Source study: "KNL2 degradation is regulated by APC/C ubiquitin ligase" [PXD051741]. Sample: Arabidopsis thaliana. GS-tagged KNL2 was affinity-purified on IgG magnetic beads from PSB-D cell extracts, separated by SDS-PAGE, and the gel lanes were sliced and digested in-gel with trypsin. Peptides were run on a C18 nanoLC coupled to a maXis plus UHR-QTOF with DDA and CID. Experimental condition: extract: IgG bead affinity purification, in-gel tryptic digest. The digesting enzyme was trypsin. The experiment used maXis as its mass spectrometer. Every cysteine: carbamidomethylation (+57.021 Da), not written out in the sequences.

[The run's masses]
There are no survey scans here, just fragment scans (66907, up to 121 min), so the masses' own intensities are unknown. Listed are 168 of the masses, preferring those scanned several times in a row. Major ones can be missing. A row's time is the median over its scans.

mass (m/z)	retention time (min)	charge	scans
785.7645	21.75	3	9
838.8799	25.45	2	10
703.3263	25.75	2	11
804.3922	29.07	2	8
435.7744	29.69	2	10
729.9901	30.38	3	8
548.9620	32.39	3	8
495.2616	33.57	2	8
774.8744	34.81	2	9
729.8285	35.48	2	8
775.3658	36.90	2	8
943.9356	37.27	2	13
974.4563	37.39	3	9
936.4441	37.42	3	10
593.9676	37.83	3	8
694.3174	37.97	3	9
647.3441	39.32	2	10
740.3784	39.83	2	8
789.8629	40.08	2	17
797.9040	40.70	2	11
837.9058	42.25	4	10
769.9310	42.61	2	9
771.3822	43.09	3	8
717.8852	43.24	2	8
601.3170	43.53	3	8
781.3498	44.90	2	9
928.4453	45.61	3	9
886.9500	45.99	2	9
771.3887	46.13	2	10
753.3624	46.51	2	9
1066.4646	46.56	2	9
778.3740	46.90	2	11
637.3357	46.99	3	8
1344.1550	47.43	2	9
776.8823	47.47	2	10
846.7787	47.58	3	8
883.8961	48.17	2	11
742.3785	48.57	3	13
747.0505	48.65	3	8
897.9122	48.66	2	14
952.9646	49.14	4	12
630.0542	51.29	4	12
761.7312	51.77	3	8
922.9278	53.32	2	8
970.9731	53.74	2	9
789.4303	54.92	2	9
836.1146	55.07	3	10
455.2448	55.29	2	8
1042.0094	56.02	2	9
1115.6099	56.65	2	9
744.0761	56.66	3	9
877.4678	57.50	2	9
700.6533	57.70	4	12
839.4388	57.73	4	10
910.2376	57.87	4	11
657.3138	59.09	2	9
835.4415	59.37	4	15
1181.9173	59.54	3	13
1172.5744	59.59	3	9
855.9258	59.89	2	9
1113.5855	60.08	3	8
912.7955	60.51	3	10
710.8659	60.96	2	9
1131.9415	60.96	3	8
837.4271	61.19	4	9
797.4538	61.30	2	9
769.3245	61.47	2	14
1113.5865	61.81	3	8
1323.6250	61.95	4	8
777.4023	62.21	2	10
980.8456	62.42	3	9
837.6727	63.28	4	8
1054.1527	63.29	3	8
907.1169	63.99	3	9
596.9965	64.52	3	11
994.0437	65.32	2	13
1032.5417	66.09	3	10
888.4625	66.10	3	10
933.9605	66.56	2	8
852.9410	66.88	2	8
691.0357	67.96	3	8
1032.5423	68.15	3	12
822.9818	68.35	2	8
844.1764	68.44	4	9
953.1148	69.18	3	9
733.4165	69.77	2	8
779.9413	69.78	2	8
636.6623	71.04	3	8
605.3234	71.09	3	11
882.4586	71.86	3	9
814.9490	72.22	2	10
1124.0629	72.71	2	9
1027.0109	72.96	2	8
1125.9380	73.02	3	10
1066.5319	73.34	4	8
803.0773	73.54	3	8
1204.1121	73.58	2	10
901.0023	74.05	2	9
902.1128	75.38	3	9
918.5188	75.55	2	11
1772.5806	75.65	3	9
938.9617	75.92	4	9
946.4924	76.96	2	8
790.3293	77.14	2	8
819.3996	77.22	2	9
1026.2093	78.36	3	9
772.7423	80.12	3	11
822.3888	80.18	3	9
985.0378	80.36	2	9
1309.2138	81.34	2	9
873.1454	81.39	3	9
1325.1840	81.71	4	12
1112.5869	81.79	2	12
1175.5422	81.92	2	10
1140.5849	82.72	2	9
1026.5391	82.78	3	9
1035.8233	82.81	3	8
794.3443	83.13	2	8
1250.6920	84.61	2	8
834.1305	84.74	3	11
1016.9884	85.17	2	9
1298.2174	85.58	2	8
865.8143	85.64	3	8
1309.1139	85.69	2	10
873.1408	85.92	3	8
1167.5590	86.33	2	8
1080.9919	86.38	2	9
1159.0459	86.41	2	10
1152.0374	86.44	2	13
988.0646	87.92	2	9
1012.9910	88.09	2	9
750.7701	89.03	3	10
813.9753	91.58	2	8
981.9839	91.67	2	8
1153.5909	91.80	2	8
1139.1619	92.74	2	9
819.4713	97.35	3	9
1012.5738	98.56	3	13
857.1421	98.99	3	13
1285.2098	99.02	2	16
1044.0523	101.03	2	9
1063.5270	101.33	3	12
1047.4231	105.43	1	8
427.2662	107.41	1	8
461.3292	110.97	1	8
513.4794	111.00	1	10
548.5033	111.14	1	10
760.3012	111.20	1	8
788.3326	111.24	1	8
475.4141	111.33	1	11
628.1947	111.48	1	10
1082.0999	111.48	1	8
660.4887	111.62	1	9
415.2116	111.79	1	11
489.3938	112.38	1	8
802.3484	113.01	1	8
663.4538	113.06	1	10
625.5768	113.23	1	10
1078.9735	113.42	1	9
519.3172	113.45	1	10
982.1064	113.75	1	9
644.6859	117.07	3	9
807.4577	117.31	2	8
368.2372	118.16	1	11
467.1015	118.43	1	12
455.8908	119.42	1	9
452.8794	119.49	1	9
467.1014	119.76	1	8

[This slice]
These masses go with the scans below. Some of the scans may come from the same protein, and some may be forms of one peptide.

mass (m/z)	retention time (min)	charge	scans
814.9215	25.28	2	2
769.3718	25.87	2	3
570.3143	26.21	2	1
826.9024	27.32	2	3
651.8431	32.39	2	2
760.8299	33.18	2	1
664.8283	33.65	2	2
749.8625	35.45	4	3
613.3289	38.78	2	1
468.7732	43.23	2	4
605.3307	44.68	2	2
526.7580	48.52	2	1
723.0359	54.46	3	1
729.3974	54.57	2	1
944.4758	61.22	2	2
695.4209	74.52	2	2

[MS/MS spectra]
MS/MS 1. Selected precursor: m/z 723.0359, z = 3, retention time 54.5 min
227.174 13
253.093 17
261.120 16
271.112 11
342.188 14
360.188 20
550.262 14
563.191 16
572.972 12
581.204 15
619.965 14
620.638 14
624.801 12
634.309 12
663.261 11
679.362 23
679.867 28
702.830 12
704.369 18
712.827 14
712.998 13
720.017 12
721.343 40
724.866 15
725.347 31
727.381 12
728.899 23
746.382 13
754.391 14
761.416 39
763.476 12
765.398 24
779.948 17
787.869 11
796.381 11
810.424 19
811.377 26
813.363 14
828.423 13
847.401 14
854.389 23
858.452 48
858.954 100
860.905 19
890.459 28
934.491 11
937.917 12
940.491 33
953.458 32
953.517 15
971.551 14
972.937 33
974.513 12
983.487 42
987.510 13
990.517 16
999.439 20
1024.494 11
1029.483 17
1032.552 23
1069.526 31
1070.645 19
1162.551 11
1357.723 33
Peptide: WTYPYVPDINFSGNRPLK
Confidence: 0.90
Peak assignments:
572.972  y15+++
679.362  y12++
679.867  y12++ M+1
728.899  y13++
810.424  y14++
858.954  y15++
940.491  y16++
1032.552  y9
1357.723  y12

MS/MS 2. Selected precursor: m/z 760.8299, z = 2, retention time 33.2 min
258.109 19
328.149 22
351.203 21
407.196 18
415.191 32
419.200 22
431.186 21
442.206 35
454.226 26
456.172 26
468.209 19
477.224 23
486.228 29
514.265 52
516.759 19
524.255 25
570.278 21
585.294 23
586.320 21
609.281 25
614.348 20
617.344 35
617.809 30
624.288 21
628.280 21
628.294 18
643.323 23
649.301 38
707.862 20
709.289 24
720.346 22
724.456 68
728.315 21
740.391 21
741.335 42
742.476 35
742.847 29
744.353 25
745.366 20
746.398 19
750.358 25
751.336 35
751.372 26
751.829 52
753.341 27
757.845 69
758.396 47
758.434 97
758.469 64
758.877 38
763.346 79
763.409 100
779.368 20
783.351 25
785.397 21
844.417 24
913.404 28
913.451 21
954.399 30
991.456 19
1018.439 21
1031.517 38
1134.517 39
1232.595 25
Peptide: QEEDDETGIDIEK
Confidence: 0.30
Alternatives: none of these (confidence 0.70)
Peak assignments:
258.109  b2
617.344  y5
751.829  precursor-H2O++
758.396  y7-NH3
1134.517  y10

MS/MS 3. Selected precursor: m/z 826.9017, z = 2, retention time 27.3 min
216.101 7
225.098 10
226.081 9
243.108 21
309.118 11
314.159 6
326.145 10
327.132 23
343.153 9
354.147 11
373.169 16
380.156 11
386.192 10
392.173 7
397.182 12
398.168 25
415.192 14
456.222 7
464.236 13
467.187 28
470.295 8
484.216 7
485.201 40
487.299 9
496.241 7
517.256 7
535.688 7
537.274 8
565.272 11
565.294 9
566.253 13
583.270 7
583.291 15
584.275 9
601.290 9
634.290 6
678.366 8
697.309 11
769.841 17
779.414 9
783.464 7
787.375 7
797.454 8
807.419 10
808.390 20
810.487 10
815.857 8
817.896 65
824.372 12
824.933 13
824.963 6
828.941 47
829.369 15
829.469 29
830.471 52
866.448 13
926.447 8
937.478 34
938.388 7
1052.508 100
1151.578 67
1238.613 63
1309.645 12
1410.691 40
Peptide: QNTASVDASTTLSTEK
Confidence: 0.99
Peak assignments:
225.098  b2-H2O
226.081  b2-NH3
243.108  b2
326.145  b3-H2O
327.132  b3-NH3
373.169  internal ASVD
397.182  b4-H2O
398.168  b4-NH3
415.192  b4
464.236  y4
484.216  b5-H2O
485.201  b5-NH3
583.291  b6-H2O
584.275  b6-NH3
601.290  b6
678.366  y6
779.414  y7
817.896  precursor-H2O++
866.448  y8
937.478  y9
1052.508  y10
1151.578  y11
1238.613  y12
1309.645  y13
1410.691  y14

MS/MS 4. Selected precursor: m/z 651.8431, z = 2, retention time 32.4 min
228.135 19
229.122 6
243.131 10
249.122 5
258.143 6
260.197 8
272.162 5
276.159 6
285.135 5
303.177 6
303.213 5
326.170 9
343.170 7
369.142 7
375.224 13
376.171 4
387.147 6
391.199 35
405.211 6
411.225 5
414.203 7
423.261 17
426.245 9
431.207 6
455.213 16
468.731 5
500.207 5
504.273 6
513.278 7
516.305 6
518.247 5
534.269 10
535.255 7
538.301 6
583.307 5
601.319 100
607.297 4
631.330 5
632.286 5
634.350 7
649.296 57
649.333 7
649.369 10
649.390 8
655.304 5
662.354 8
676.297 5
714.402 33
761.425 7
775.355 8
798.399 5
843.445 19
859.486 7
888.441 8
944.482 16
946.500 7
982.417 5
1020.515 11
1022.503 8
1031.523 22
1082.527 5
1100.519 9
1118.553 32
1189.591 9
Peptide: LASSTELPEVEK
Confidence: 0.99
Peak assignments:
258.143  y2-H2O
272.162  b3
276.159  y2
326.170  internal PEV
375.224  y3
455.213  internal PEVE
504.273  y4
583.307  y5-H2O
601.319  y5
714.402  y6
843.445  y7
944.482  y8
1031.523  y9
1118.553  y10
1189.591  y11

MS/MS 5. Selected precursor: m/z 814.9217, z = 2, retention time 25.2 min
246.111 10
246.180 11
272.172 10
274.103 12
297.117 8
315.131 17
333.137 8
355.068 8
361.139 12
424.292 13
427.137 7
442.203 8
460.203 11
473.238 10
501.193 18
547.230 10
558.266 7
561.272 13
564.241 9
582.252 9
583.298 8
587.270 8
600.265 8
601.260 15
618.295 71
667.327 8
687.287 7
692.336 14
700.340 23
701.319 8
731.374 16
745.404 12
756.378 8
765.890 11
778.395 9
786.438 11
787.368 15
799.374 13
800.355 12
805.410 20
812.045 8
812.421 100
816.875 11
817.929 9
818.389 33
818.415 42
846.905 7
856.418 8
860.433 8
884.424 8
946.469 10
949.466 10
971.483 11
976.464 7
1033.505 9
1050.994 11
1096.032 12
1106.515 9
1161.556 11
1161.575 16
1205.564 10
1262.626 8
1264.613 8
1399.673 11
Peptide: VPVKTEDDSPTVDVK
Confidence: 0.90
Peak assignments:
246.180  y2
424.292  b4
667.327  y12++
692.336  b13++
745.404  y7
756.378  y14-H2O++
860.433  y8
884.424  b8
971.483  b9
1205.564  y11

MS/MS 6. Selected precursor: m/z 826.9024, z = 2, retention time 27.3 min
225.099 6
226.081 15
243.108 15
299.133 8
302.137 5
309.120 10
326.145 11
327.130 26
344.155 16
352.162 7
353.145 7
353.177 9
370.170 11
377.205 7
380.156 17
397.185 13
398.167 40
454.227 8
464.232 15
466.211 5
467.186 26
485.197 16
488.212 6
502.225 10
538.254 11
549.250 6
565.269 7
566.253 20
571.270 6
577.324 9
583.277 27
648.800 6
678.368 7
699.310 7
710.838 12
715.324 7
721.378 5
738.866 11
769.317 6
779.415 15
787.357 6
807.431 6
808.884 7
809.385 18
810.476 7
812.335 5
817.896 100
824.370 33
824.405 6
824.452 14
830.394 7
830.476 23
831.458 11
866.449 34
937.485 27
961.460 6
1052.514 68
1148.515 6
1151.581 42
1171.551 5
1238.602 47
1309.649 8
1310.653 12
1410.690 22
Same precursor as scan 3 and at about the same time. Shared peaks include that scan's y7, y8, y9, y10, y11, y12, y13 and y14.
Peptide: QNTASVDASTTLSTEK
Confidence: 0.99
Peak assignments:
225.099  b2-H2O
226.081  b2-NH3
243.108  b2
302.137  internal SVD
326.145  b3-H2O
327.130  b3-NH3
344.155  b3
377.205  y3
397.185  b4-H2O
398.167  b4-NH3
464.232  y4
485.197  b5-NH3
502.225  b5
577.324  y5
583.277  b6-H2O
678.368  y6
779.415  y7
787.357  b8
817.896  precursor-H2O++
866.449  y8
937.485  y9
1052.514  y10
1151.581  y11
1171.551  b12-H2O
1238.602  y12
1309.649  y13
1310.653  y13 M+1
1410.690  y14

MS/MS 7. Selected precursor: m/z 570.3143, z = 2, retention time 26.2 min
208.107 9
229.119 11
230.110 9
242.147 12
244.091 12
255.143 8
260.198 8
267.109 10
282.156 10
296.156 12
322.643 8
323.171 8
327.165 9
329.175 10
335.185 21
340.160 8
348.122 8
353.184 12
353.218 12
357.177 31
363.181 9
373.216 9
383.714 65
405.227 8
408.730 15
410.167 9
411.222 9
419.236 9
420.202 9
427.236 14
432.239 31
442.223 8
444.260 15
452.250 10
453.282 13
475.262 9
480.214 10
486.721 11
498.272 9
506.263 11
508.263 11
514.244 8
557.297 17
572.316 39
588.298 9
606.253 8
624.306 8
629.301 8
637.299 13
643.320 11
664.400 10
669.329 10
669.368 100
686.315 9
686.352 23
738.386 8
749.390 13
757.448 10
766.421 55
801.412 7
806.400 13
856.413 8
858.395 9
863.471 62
Peptide: YLPPPQAPTR
Confidence: 0.99
Peak assignments:
323.171  internal PPQ
335.185  y6++
373.216  y3
383.714  y7++
427.236  y4-NH3
432.239  y8++
444.260  y4
572.316  y5
669.368  y6
749.390  b7-H2O
766.421  y7
863.471  y8

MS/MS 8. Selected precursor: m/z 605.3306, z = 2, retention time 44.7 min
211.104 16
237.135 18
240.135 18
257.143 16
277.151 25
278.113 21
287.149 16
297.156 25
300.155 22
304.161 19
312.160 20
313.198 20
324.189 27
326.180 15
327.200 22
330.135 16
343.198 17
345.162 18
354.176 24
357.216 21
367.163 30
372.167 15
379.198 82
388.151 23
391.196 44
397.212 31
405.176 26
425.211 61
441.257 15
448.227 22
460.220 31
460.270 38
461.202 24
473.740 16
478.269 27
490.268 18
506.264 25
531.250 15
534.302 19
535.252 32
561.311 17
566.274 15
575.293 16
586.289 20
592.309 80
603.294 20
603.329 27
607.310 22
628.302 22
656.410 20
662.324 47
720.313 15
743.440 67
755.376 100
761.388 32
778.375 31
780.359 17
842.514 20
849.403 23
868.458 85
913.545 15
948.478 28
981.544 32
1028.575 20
Peptide: EVILYNVTMK
Confidence: 0.99
Peak assignments:
211.104  b2-H2O
324.189  b3-H2O
379.198  y3
391.196  internal LYN
478.269  y4
490.268  internal LYNV
592.309  y5
755.376  y6
868.458  y7
981.544  y8

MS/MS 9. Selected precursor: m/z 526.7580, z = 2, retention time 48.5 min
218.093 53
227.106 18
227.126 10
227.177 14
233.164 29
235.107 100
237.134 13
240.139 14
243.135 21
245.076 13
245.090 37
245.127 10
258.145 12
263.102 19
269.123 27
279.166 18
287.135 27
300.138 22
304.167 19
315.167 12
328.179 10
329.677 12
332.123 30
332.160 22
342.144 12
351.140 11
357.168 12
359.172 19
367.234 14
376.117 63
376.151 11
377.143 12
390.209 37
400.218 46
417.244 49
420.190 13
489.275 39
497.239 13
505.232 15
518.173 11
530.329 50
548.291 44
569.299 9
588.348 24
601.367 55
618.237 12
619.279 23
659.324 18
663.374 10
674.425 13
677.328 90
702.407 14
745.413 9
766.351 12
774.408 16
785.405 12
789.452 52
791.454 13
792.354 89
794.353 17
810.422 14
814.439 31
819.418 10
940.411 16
Peptide: LFDEMLER
Confidence: 0.85
Alternatives: none of these (confidence 0.15)
Peak assignments:
233.164  a2
287.135  y2-NH3
304.167  y2
376.117  internal DEM
400.218  y3-NH3
417.244  y3
505.232  b4
548.291  y4
659.324  y5-H2O
677.328  y5
792.354  y6

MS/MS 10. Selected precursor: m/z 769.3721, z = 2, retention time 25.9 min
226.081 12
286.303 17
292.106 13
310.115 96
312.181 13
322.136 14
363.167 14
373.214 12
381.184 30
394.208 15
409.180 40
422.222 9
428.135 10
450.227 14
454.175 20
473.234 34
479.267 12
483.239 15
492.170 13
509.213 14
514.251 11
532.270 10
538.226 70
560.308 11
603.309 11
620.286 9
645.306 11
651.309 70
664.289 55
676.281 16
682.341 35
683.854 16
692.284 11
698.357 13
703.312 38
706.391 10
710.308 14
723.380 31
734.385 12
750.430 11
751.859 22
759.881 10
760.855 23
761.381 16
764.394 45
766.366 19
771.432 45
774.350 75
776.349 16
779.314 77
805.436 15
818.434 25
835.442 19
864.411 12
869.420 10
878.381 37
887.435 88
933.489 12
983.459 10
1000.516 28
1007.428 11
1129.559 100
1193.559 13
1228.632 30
Peptide: none found

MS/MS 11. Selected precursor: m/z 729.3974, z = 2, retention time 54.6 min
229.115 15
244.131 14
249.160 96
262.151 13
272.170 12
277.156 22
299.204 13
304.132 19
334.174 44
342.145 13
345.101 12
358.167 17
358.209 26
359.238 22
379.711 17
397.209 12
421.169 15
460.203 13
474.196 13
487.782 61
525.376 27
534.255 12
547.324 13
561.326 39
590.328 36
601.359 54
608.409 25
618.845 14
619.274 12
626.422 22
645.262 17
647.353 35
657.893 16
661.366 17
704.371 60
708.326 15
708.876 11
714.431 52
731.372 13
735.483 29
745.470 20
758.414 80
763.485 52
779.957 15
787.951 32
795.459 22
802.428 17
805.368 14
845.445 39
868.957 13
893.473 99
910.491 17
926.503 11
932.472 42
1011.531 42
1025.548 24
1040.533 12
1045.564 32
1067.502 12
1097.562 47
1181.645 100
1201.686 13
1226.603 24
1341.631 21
Peptide: YIGLTDSYLSVVK
Confidence: 0.90
Peak assignments:
249.160  a2
277.156  b2
334.174  b3
795.459  y7
893.473  y8-NH3
910.491  y8
1011.531  y9
1181.645  y11
Further peaks fit a co-eluting peptide: LDEGFYEIEAIR (2+, m/z 727.86): y3 359.238, y9 1097.562, y10 1226.603, y11 1341.631

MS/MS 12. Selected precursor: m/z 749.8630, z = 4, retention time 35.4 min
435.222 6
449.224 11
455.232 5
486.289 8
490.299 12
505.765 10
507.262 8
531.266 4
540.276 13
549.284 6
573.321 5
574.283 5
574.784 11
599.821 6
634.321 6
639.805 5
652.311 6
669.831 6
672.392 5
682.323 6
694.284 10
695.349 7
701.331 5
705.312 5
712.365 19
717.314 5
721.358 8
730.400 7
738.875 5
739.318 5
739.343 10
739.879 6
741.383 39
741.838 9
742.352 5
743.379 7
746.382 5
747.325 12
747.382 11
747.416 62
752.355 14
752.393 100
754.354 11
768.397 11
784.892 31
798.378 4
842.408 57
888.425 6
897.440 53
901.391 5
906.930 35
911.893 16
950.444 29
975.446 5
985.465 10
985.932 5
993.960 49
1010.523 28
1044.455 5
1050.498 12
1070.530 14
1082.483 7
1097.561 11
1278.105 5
Peptide: VNSRPDVELSSEDSGPEKPDADVSPEIK
Confidence: 0.90
Peak assignments:
449.224  b8++
455.232  internal NSRP
486.289  y4
505.765  b9++
540.276  b10-H2O++
549.284  b10++
573.321  y5
599.821  y11++
652.311  b6-NH3
672.392  y6
741.383  y14++
768.397  b7
784.892  y15++
842.408  y16++
897.440  b8
906.930  y17++
950.444  y18++
993.960  y19++
1010.523  b9
1050.498  y20++
1070.530  y10
1097.561  b10

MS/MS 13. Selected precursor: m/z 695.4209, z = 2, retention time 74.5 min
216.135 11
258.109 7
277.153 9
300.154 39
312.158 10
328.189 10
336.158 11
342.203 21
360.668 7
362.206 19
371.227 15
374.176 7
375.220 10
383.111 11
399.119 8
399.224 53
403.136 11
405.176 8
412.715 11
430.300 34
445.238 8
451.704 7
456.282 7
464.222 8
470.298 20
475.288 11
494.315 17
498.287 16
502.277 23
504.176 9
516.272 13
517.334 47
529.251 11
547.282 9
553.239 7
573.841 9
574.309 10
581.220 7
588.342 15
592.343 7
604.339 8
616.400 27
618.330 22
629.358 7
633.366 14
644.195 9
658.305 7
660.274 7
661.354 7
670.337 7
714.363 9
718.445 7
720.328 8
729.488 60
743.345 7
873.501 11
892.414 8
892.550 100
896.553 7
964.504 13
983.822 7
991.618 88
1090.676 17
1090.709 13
Peptide: GLEVVYIVSGLLK
Confidence: 0.99
Peak assignments:
277.153  internal YI
300.154  b3
342.203  internal LEV
362.206  internal VVY
371.227  a4
399.224  b4
430.300  y4
470.298  a5
475.288  internal VVYI
498.287  b5
517.334  y5
616.400  y6
661.354  b6
729.488  y7
873.501  b8
892.550  y8
991.618  y9
1090.676  y10

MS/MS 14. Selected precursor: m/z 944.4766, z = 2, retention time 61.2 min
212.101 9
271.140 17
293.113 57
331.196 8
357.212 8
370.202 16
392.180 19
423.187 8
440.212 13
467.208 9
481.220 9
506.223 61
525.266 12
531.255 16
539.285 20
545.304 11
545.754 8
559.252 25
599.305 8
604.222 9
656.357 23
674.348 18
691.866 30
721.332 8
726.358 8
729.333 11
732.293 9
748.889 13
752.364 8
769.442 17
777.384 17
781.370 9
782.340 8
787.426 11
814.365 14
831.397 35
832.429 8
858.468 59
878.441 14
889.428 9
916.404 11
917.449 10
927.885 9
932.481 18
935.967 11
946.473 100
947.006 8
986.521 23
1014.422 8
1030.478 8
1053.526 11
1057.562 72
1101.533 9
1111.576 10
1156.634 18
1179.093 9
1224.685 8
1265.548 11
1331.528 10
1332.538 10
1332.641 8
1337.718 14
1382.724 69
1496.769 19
Peptide: YEVNPEVAQALEEAGLR
Confidence: 0.99
Peak assignments:
212.101  internal NP
271.140  internal AQA
293.113  b2
392.180  b3
440.212  internal EVNP
506.223  b4
525.266  internal PEVAQ
545.304  y5
674.348  y6
691.866  y13++
748.889  y14++
787.426  y7
814.365  b7-NH3
831.397  b7
858.468  y8
935.967  precursor-NH3++
986.521  y9
1030.478  b9
1057.562  y10
1101.533  b10
1156.634  y11
1382.724  y13
1496.769  y14

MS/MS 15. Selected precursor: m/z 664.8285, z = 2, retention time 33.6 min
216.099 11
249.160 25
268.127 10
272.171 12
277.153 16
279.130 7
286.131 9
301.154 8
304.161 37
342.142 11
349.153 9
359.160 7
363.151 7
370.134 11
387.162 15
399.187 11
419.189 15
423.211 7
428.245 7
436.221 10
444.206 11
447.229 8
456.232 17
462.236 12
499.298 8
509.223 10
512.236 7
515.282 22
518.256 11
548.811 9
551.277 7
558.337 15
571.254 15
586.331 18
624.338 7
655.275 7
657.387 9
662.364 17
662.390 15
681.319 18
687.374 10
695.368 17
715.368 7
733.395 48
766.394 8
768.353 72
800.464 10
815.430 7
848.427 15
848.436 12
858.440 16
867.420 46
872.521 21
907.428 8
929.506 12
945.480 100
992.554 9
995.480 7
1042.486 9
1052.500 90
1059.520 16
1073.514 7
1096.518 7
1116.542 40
Peptide: LYGQVSYVDER
Confidence: 0.99
Peak assignments:
249.160  a2
277.153  b2
304.161  y2
349.153  internal YGQ
419.189  y3
462.236  b4
518.256  y4
681.319  y5
768.353  y6
867.420  y7
995.480  y8
1052.500  y9

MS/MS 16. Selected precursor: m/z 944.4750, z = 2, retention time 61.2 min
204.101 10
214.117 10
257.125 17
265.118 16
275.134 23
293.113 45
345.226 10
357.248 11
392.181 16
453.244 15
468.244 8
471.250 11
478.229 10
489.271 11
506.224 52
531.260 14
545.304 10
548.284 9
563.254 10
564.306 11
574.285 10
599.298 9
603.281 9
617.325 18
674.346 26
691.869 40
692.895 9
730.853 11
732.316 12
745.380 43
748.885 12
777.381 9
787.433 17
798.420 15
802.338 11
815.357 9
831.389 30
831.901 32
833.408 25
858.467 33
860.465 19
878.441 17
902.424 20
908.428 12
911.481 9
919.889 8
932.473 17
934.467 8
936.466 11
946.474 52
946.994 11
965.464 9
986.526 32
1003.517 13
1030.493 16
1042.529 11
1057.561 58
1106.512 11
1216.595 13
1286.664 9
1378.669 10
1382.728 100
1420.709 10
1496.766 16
Same precursor as scan 14 and at about the same time. Shared peaks include scan 14's y7, y8, y9, y10, y13, y13++, y14 and y14++.
Peptide: YEVNPEVAQALEEAGLR
Confidence: 0.99
Peak assignments:
214.117  internal VN
265.118  a2
293.113  b2
345.226  y3
392.181  b3
478.229  a4
506.224  b4
545.304  y5
603.281  b5
674.346  y6
691.869  y13++
732.316  b6
748.885  y14++
787.433  y7
798.420  y15++
831.389  b7
858.467  y8
902.424  b8
986.526  y9
1030.493  b9
1057.561  y10
1382.728  y13
1496.766  y14

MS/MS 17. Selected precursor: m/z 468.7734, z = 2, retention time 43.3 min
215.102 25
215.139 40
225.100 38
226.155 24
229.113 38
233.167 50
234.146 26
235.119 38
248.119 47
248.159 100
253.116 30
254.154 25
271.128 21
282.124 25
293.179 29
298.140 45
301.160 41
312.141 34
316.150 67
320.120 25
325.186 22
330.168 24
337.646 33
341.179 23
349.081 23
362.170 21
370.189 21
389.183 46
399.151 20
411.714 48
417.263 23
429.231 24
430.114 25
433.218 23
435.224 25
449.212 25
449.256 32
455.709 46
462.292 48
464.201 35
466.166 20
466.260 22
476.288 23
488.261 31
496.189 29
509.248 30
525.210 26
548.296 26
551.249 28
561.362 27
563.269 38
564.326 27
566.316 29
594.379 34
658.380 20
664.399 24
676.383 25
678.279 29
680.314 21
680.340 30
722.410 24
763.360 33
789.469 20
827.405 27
Peptide: FLDVTLTK
Confidence: 0.90
Peak assignments:
233.167  a2
248.159  y2
462.292  y4
561.362  y5
658.380  y6-H2O
676.383  y6
789.469  y7

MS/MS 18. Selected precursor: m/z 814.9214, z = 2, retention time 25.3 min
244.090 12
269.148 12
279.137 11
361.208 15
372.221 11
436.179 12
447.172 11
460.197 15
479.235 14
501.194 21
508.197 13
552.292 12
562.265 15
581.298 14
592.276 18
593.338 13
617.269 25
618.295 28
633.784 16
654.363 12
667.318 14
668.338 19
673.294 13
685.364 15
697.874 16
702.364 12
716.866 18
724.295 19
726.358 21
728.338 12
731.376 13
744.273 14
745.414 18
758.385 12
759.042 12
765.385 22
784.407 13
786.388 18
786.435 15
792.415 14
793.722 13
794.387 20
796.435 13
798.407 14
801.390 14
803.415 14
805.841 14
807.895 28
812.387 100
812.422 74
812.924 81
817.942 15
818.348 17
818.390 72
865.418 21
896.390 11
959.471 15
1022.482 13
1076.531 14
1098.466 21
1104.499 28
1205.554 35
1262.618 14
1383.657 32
Same precursor as scan 5 and at about the same time. The peaks in common include that scan's y7, y11 and y12++.
Peptide: VPVKTEDDSPTVDVK
Confidence: 0.90
Peak assignments:
361.208  y3
479.235  y9-H2O++
667.318  y12++
716.866  y13++
745.414  y7
765.385  y14++
1104.499  y10
1205.554  y11
1383.657  b13

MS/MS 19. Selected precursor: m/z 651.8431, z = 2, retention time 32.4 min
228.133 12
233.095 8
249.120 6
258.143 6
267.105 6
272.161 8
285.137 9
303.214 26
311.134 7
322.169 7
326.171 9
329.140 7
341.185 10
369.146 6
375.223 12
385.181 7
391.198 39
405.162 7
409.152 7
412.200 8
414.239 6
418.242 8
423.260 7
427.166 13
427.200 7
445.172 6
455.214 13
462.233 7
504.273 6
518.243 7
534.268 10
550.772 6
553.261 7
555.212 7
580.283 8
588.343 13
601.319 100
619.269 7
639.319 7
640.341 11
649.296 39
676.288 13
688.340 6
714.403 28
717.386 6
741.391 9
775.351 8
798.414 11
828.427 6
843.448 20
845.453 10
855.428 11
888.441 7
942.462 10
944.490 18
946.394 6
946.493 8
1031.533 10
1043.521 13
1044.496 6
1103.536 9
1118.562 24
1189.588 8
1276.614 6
Same precursor as scan 4 and at about the same time. Shared peaks include scan 4's y4, y5, y6, y7, y8, y9, y10 and y11.
Peptide: LASSTELPEVEK
Confidence: 0.99
Peak assignments:
258.143  y2-H2O
272.161  b3
326.171  internal PEV
341.185  b4-H2O
375.223  y3
405.162  internal SSTE
455.214  internal PEVE
504.273  y4
550.772  y10-H2O++
601.319  y5
714.403  y6
843.448  y7
944.490  y8
1031.533  y9
1118.562  y10
1189.588  y11

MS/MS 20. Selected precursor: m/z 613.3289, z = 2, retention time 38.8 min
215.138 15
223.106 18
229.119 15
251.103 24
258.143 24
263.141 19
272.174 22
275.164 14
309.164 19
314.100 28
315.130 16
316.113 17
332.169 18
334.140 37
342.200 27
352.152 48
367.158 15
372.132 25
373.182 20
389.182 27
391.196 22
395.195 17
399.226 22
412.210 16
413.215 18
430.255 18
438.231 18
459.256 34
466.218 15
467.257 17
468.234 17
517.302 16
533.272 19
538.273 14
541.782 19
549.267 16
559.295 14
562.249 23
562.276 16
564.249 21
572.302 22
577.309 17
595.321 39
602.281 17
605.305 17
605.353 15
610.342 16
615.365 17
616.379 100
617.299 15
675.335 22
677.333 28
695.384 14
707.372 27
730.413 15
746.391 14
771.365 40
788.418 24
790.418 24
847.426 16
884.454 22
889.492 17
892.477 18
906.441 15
Against scan 8, this peptide measures about 16.00 Da heavier. Shifted by that mass: scan 8's y3 to 395.195, y6 to 771.365, y7 to 884.454.
Peptide: EVILYNVTM(ox)K
Confidence: 0.90
Peak assignments:
229.119  b2
342.200  b3
395.195  y3
707.372  y6-CH4SO
771.365  y6
884.454  y7

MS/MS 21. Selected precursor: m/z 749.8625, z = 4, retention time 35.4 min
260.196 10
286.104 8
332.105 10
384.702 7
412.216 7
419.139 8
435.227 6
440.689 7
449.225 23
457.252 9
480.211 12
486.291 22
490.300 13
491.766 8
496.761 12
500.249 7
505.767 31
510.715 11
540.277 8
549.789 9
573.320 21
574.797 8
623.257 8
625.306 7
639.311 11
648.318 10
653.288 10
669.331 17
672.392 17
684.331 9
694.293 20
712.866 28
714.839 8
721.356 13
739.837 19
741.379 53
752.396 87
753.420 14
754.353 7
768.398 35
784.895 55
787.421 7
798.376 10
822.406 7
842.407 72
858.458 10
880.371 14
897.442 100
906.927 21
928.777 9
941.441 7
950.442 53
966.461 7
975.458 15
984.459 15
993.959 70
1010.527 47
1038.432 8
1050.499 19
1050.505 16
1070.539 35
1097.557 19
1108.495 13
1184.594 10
The same precursor as scan 12 and at about the same time. Shared peaks include scan 12's y10, y14++, y15++, y16++, y17++, y18++, y19++ and y20++.
Peptide: VNSRPDVELSSEDSGPEKPDADVSPEIK
Confidence: 0.99
Peak assignments:
260.196  y2
384.702  b7++
412.216  internal GPEK
419.139  internal SSED
449.225  b8++
457.252  b4
486.291  y4
496.761  b9-H2O++
505.767  b9++
540.277  b10-H2O++
573.320  y5
648.318  b12-H2O++
669.331  b6
672.392  y6
712.866  y13++
714.839  b13++
741.379  y14++
768.398  b7
784.895  y15++
787.421  y7
842.407  y16++
858.458  y8
897.442  b8
906.927  y17++
941.441  y18-H2O++
950.442  y18++
966.461  y27+++
993.959  y19++
1010.527  b9
1050.505  y20++
1070.539  y10
1097.557  b10
1184.594  b11

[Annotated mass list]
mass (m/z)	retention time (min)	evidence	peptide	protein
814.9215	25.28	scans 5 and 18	VPVKTEDDSPTVDVK	folate gamma-glutamyl hydrolase (A0A7G2E3Y8)
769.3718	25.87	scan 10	unknown	-
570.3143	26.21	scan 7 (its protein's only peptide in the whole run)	YLPPPQAPTR	hypothetical protein (A0A384L9K6) (rests on one peptide)
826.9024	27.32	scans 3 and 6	QNTASVDASTTLSTEK	folate gamma-glutamyl hydrolase (A0A7G2E3Y8)
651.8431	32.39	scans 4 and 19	LASSTELPEVEK	folate gamma-glutamyl hydrolase (A0A7G2E3Y8)
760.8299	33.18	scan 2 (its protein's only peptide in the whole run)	QEEDDETGIDIEK (only a guess)	Uncharacterized protein AT4g15820 (O23433), if the peptide is right (rests on one peptide)
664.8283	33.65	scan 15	LYGQVSYVDER	CTPS3
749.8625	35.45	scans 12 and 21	VNSRPDVELSSEDSGPEKPDADVSPEIK	folate gamma-glutamyl hydrolase (A0A7G2E3Y8)
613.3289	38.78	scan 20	EVILYNVTM(ox)K	P67
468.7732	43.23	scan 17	FLDVTLTK	CTPS3
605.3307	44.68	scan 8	EVILYNVTMK	P67
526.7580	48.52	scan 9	LFDEMLER	P67
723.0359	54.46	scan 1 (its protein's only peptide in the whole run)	WTYPYVPDINFSGNRPLK	Translation initiation factor eIF2B subunit epsilon (O64760) (rests on one peptide)
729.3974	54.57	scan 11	YIGLTDSYLSVVK	CTPS3
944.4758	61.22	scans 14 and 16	YEVNPEVAQALEEAGLR	CTPS3
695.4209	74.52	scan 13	GLEVVYIVSGLLK	folate gamma-glutamyl hydrolase (A0A7G2E3Y8)

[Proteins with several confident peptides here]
- Scans 3, 4, 5, 6, 12, 13, 18, 19 and 21: 5 peptides of folate gamma-glutamyl hydrolase (AT9943_LOCUS5850, A0A7G2E3Y8). These scans cover residues 54-66, 76-87, 254-268, 334-361 and 373-388 of its 859 residues.
- Scans 8, 9 and 20: 2 peptides of Pentatricopeptide repeat-containing protein At4g16390, chloroplastic (P67, Q8GWE0). These scans cover residues 174-183 and 197-204 of its 702 residues.
- Scans 11, 14, 15, 16 and 17: 4 peptides of CTP synthase (CTPS3, A0A1P8B6F9). These scans cover residues 77-84, 328-340, 488-498 and 503-519 of its 578 residues.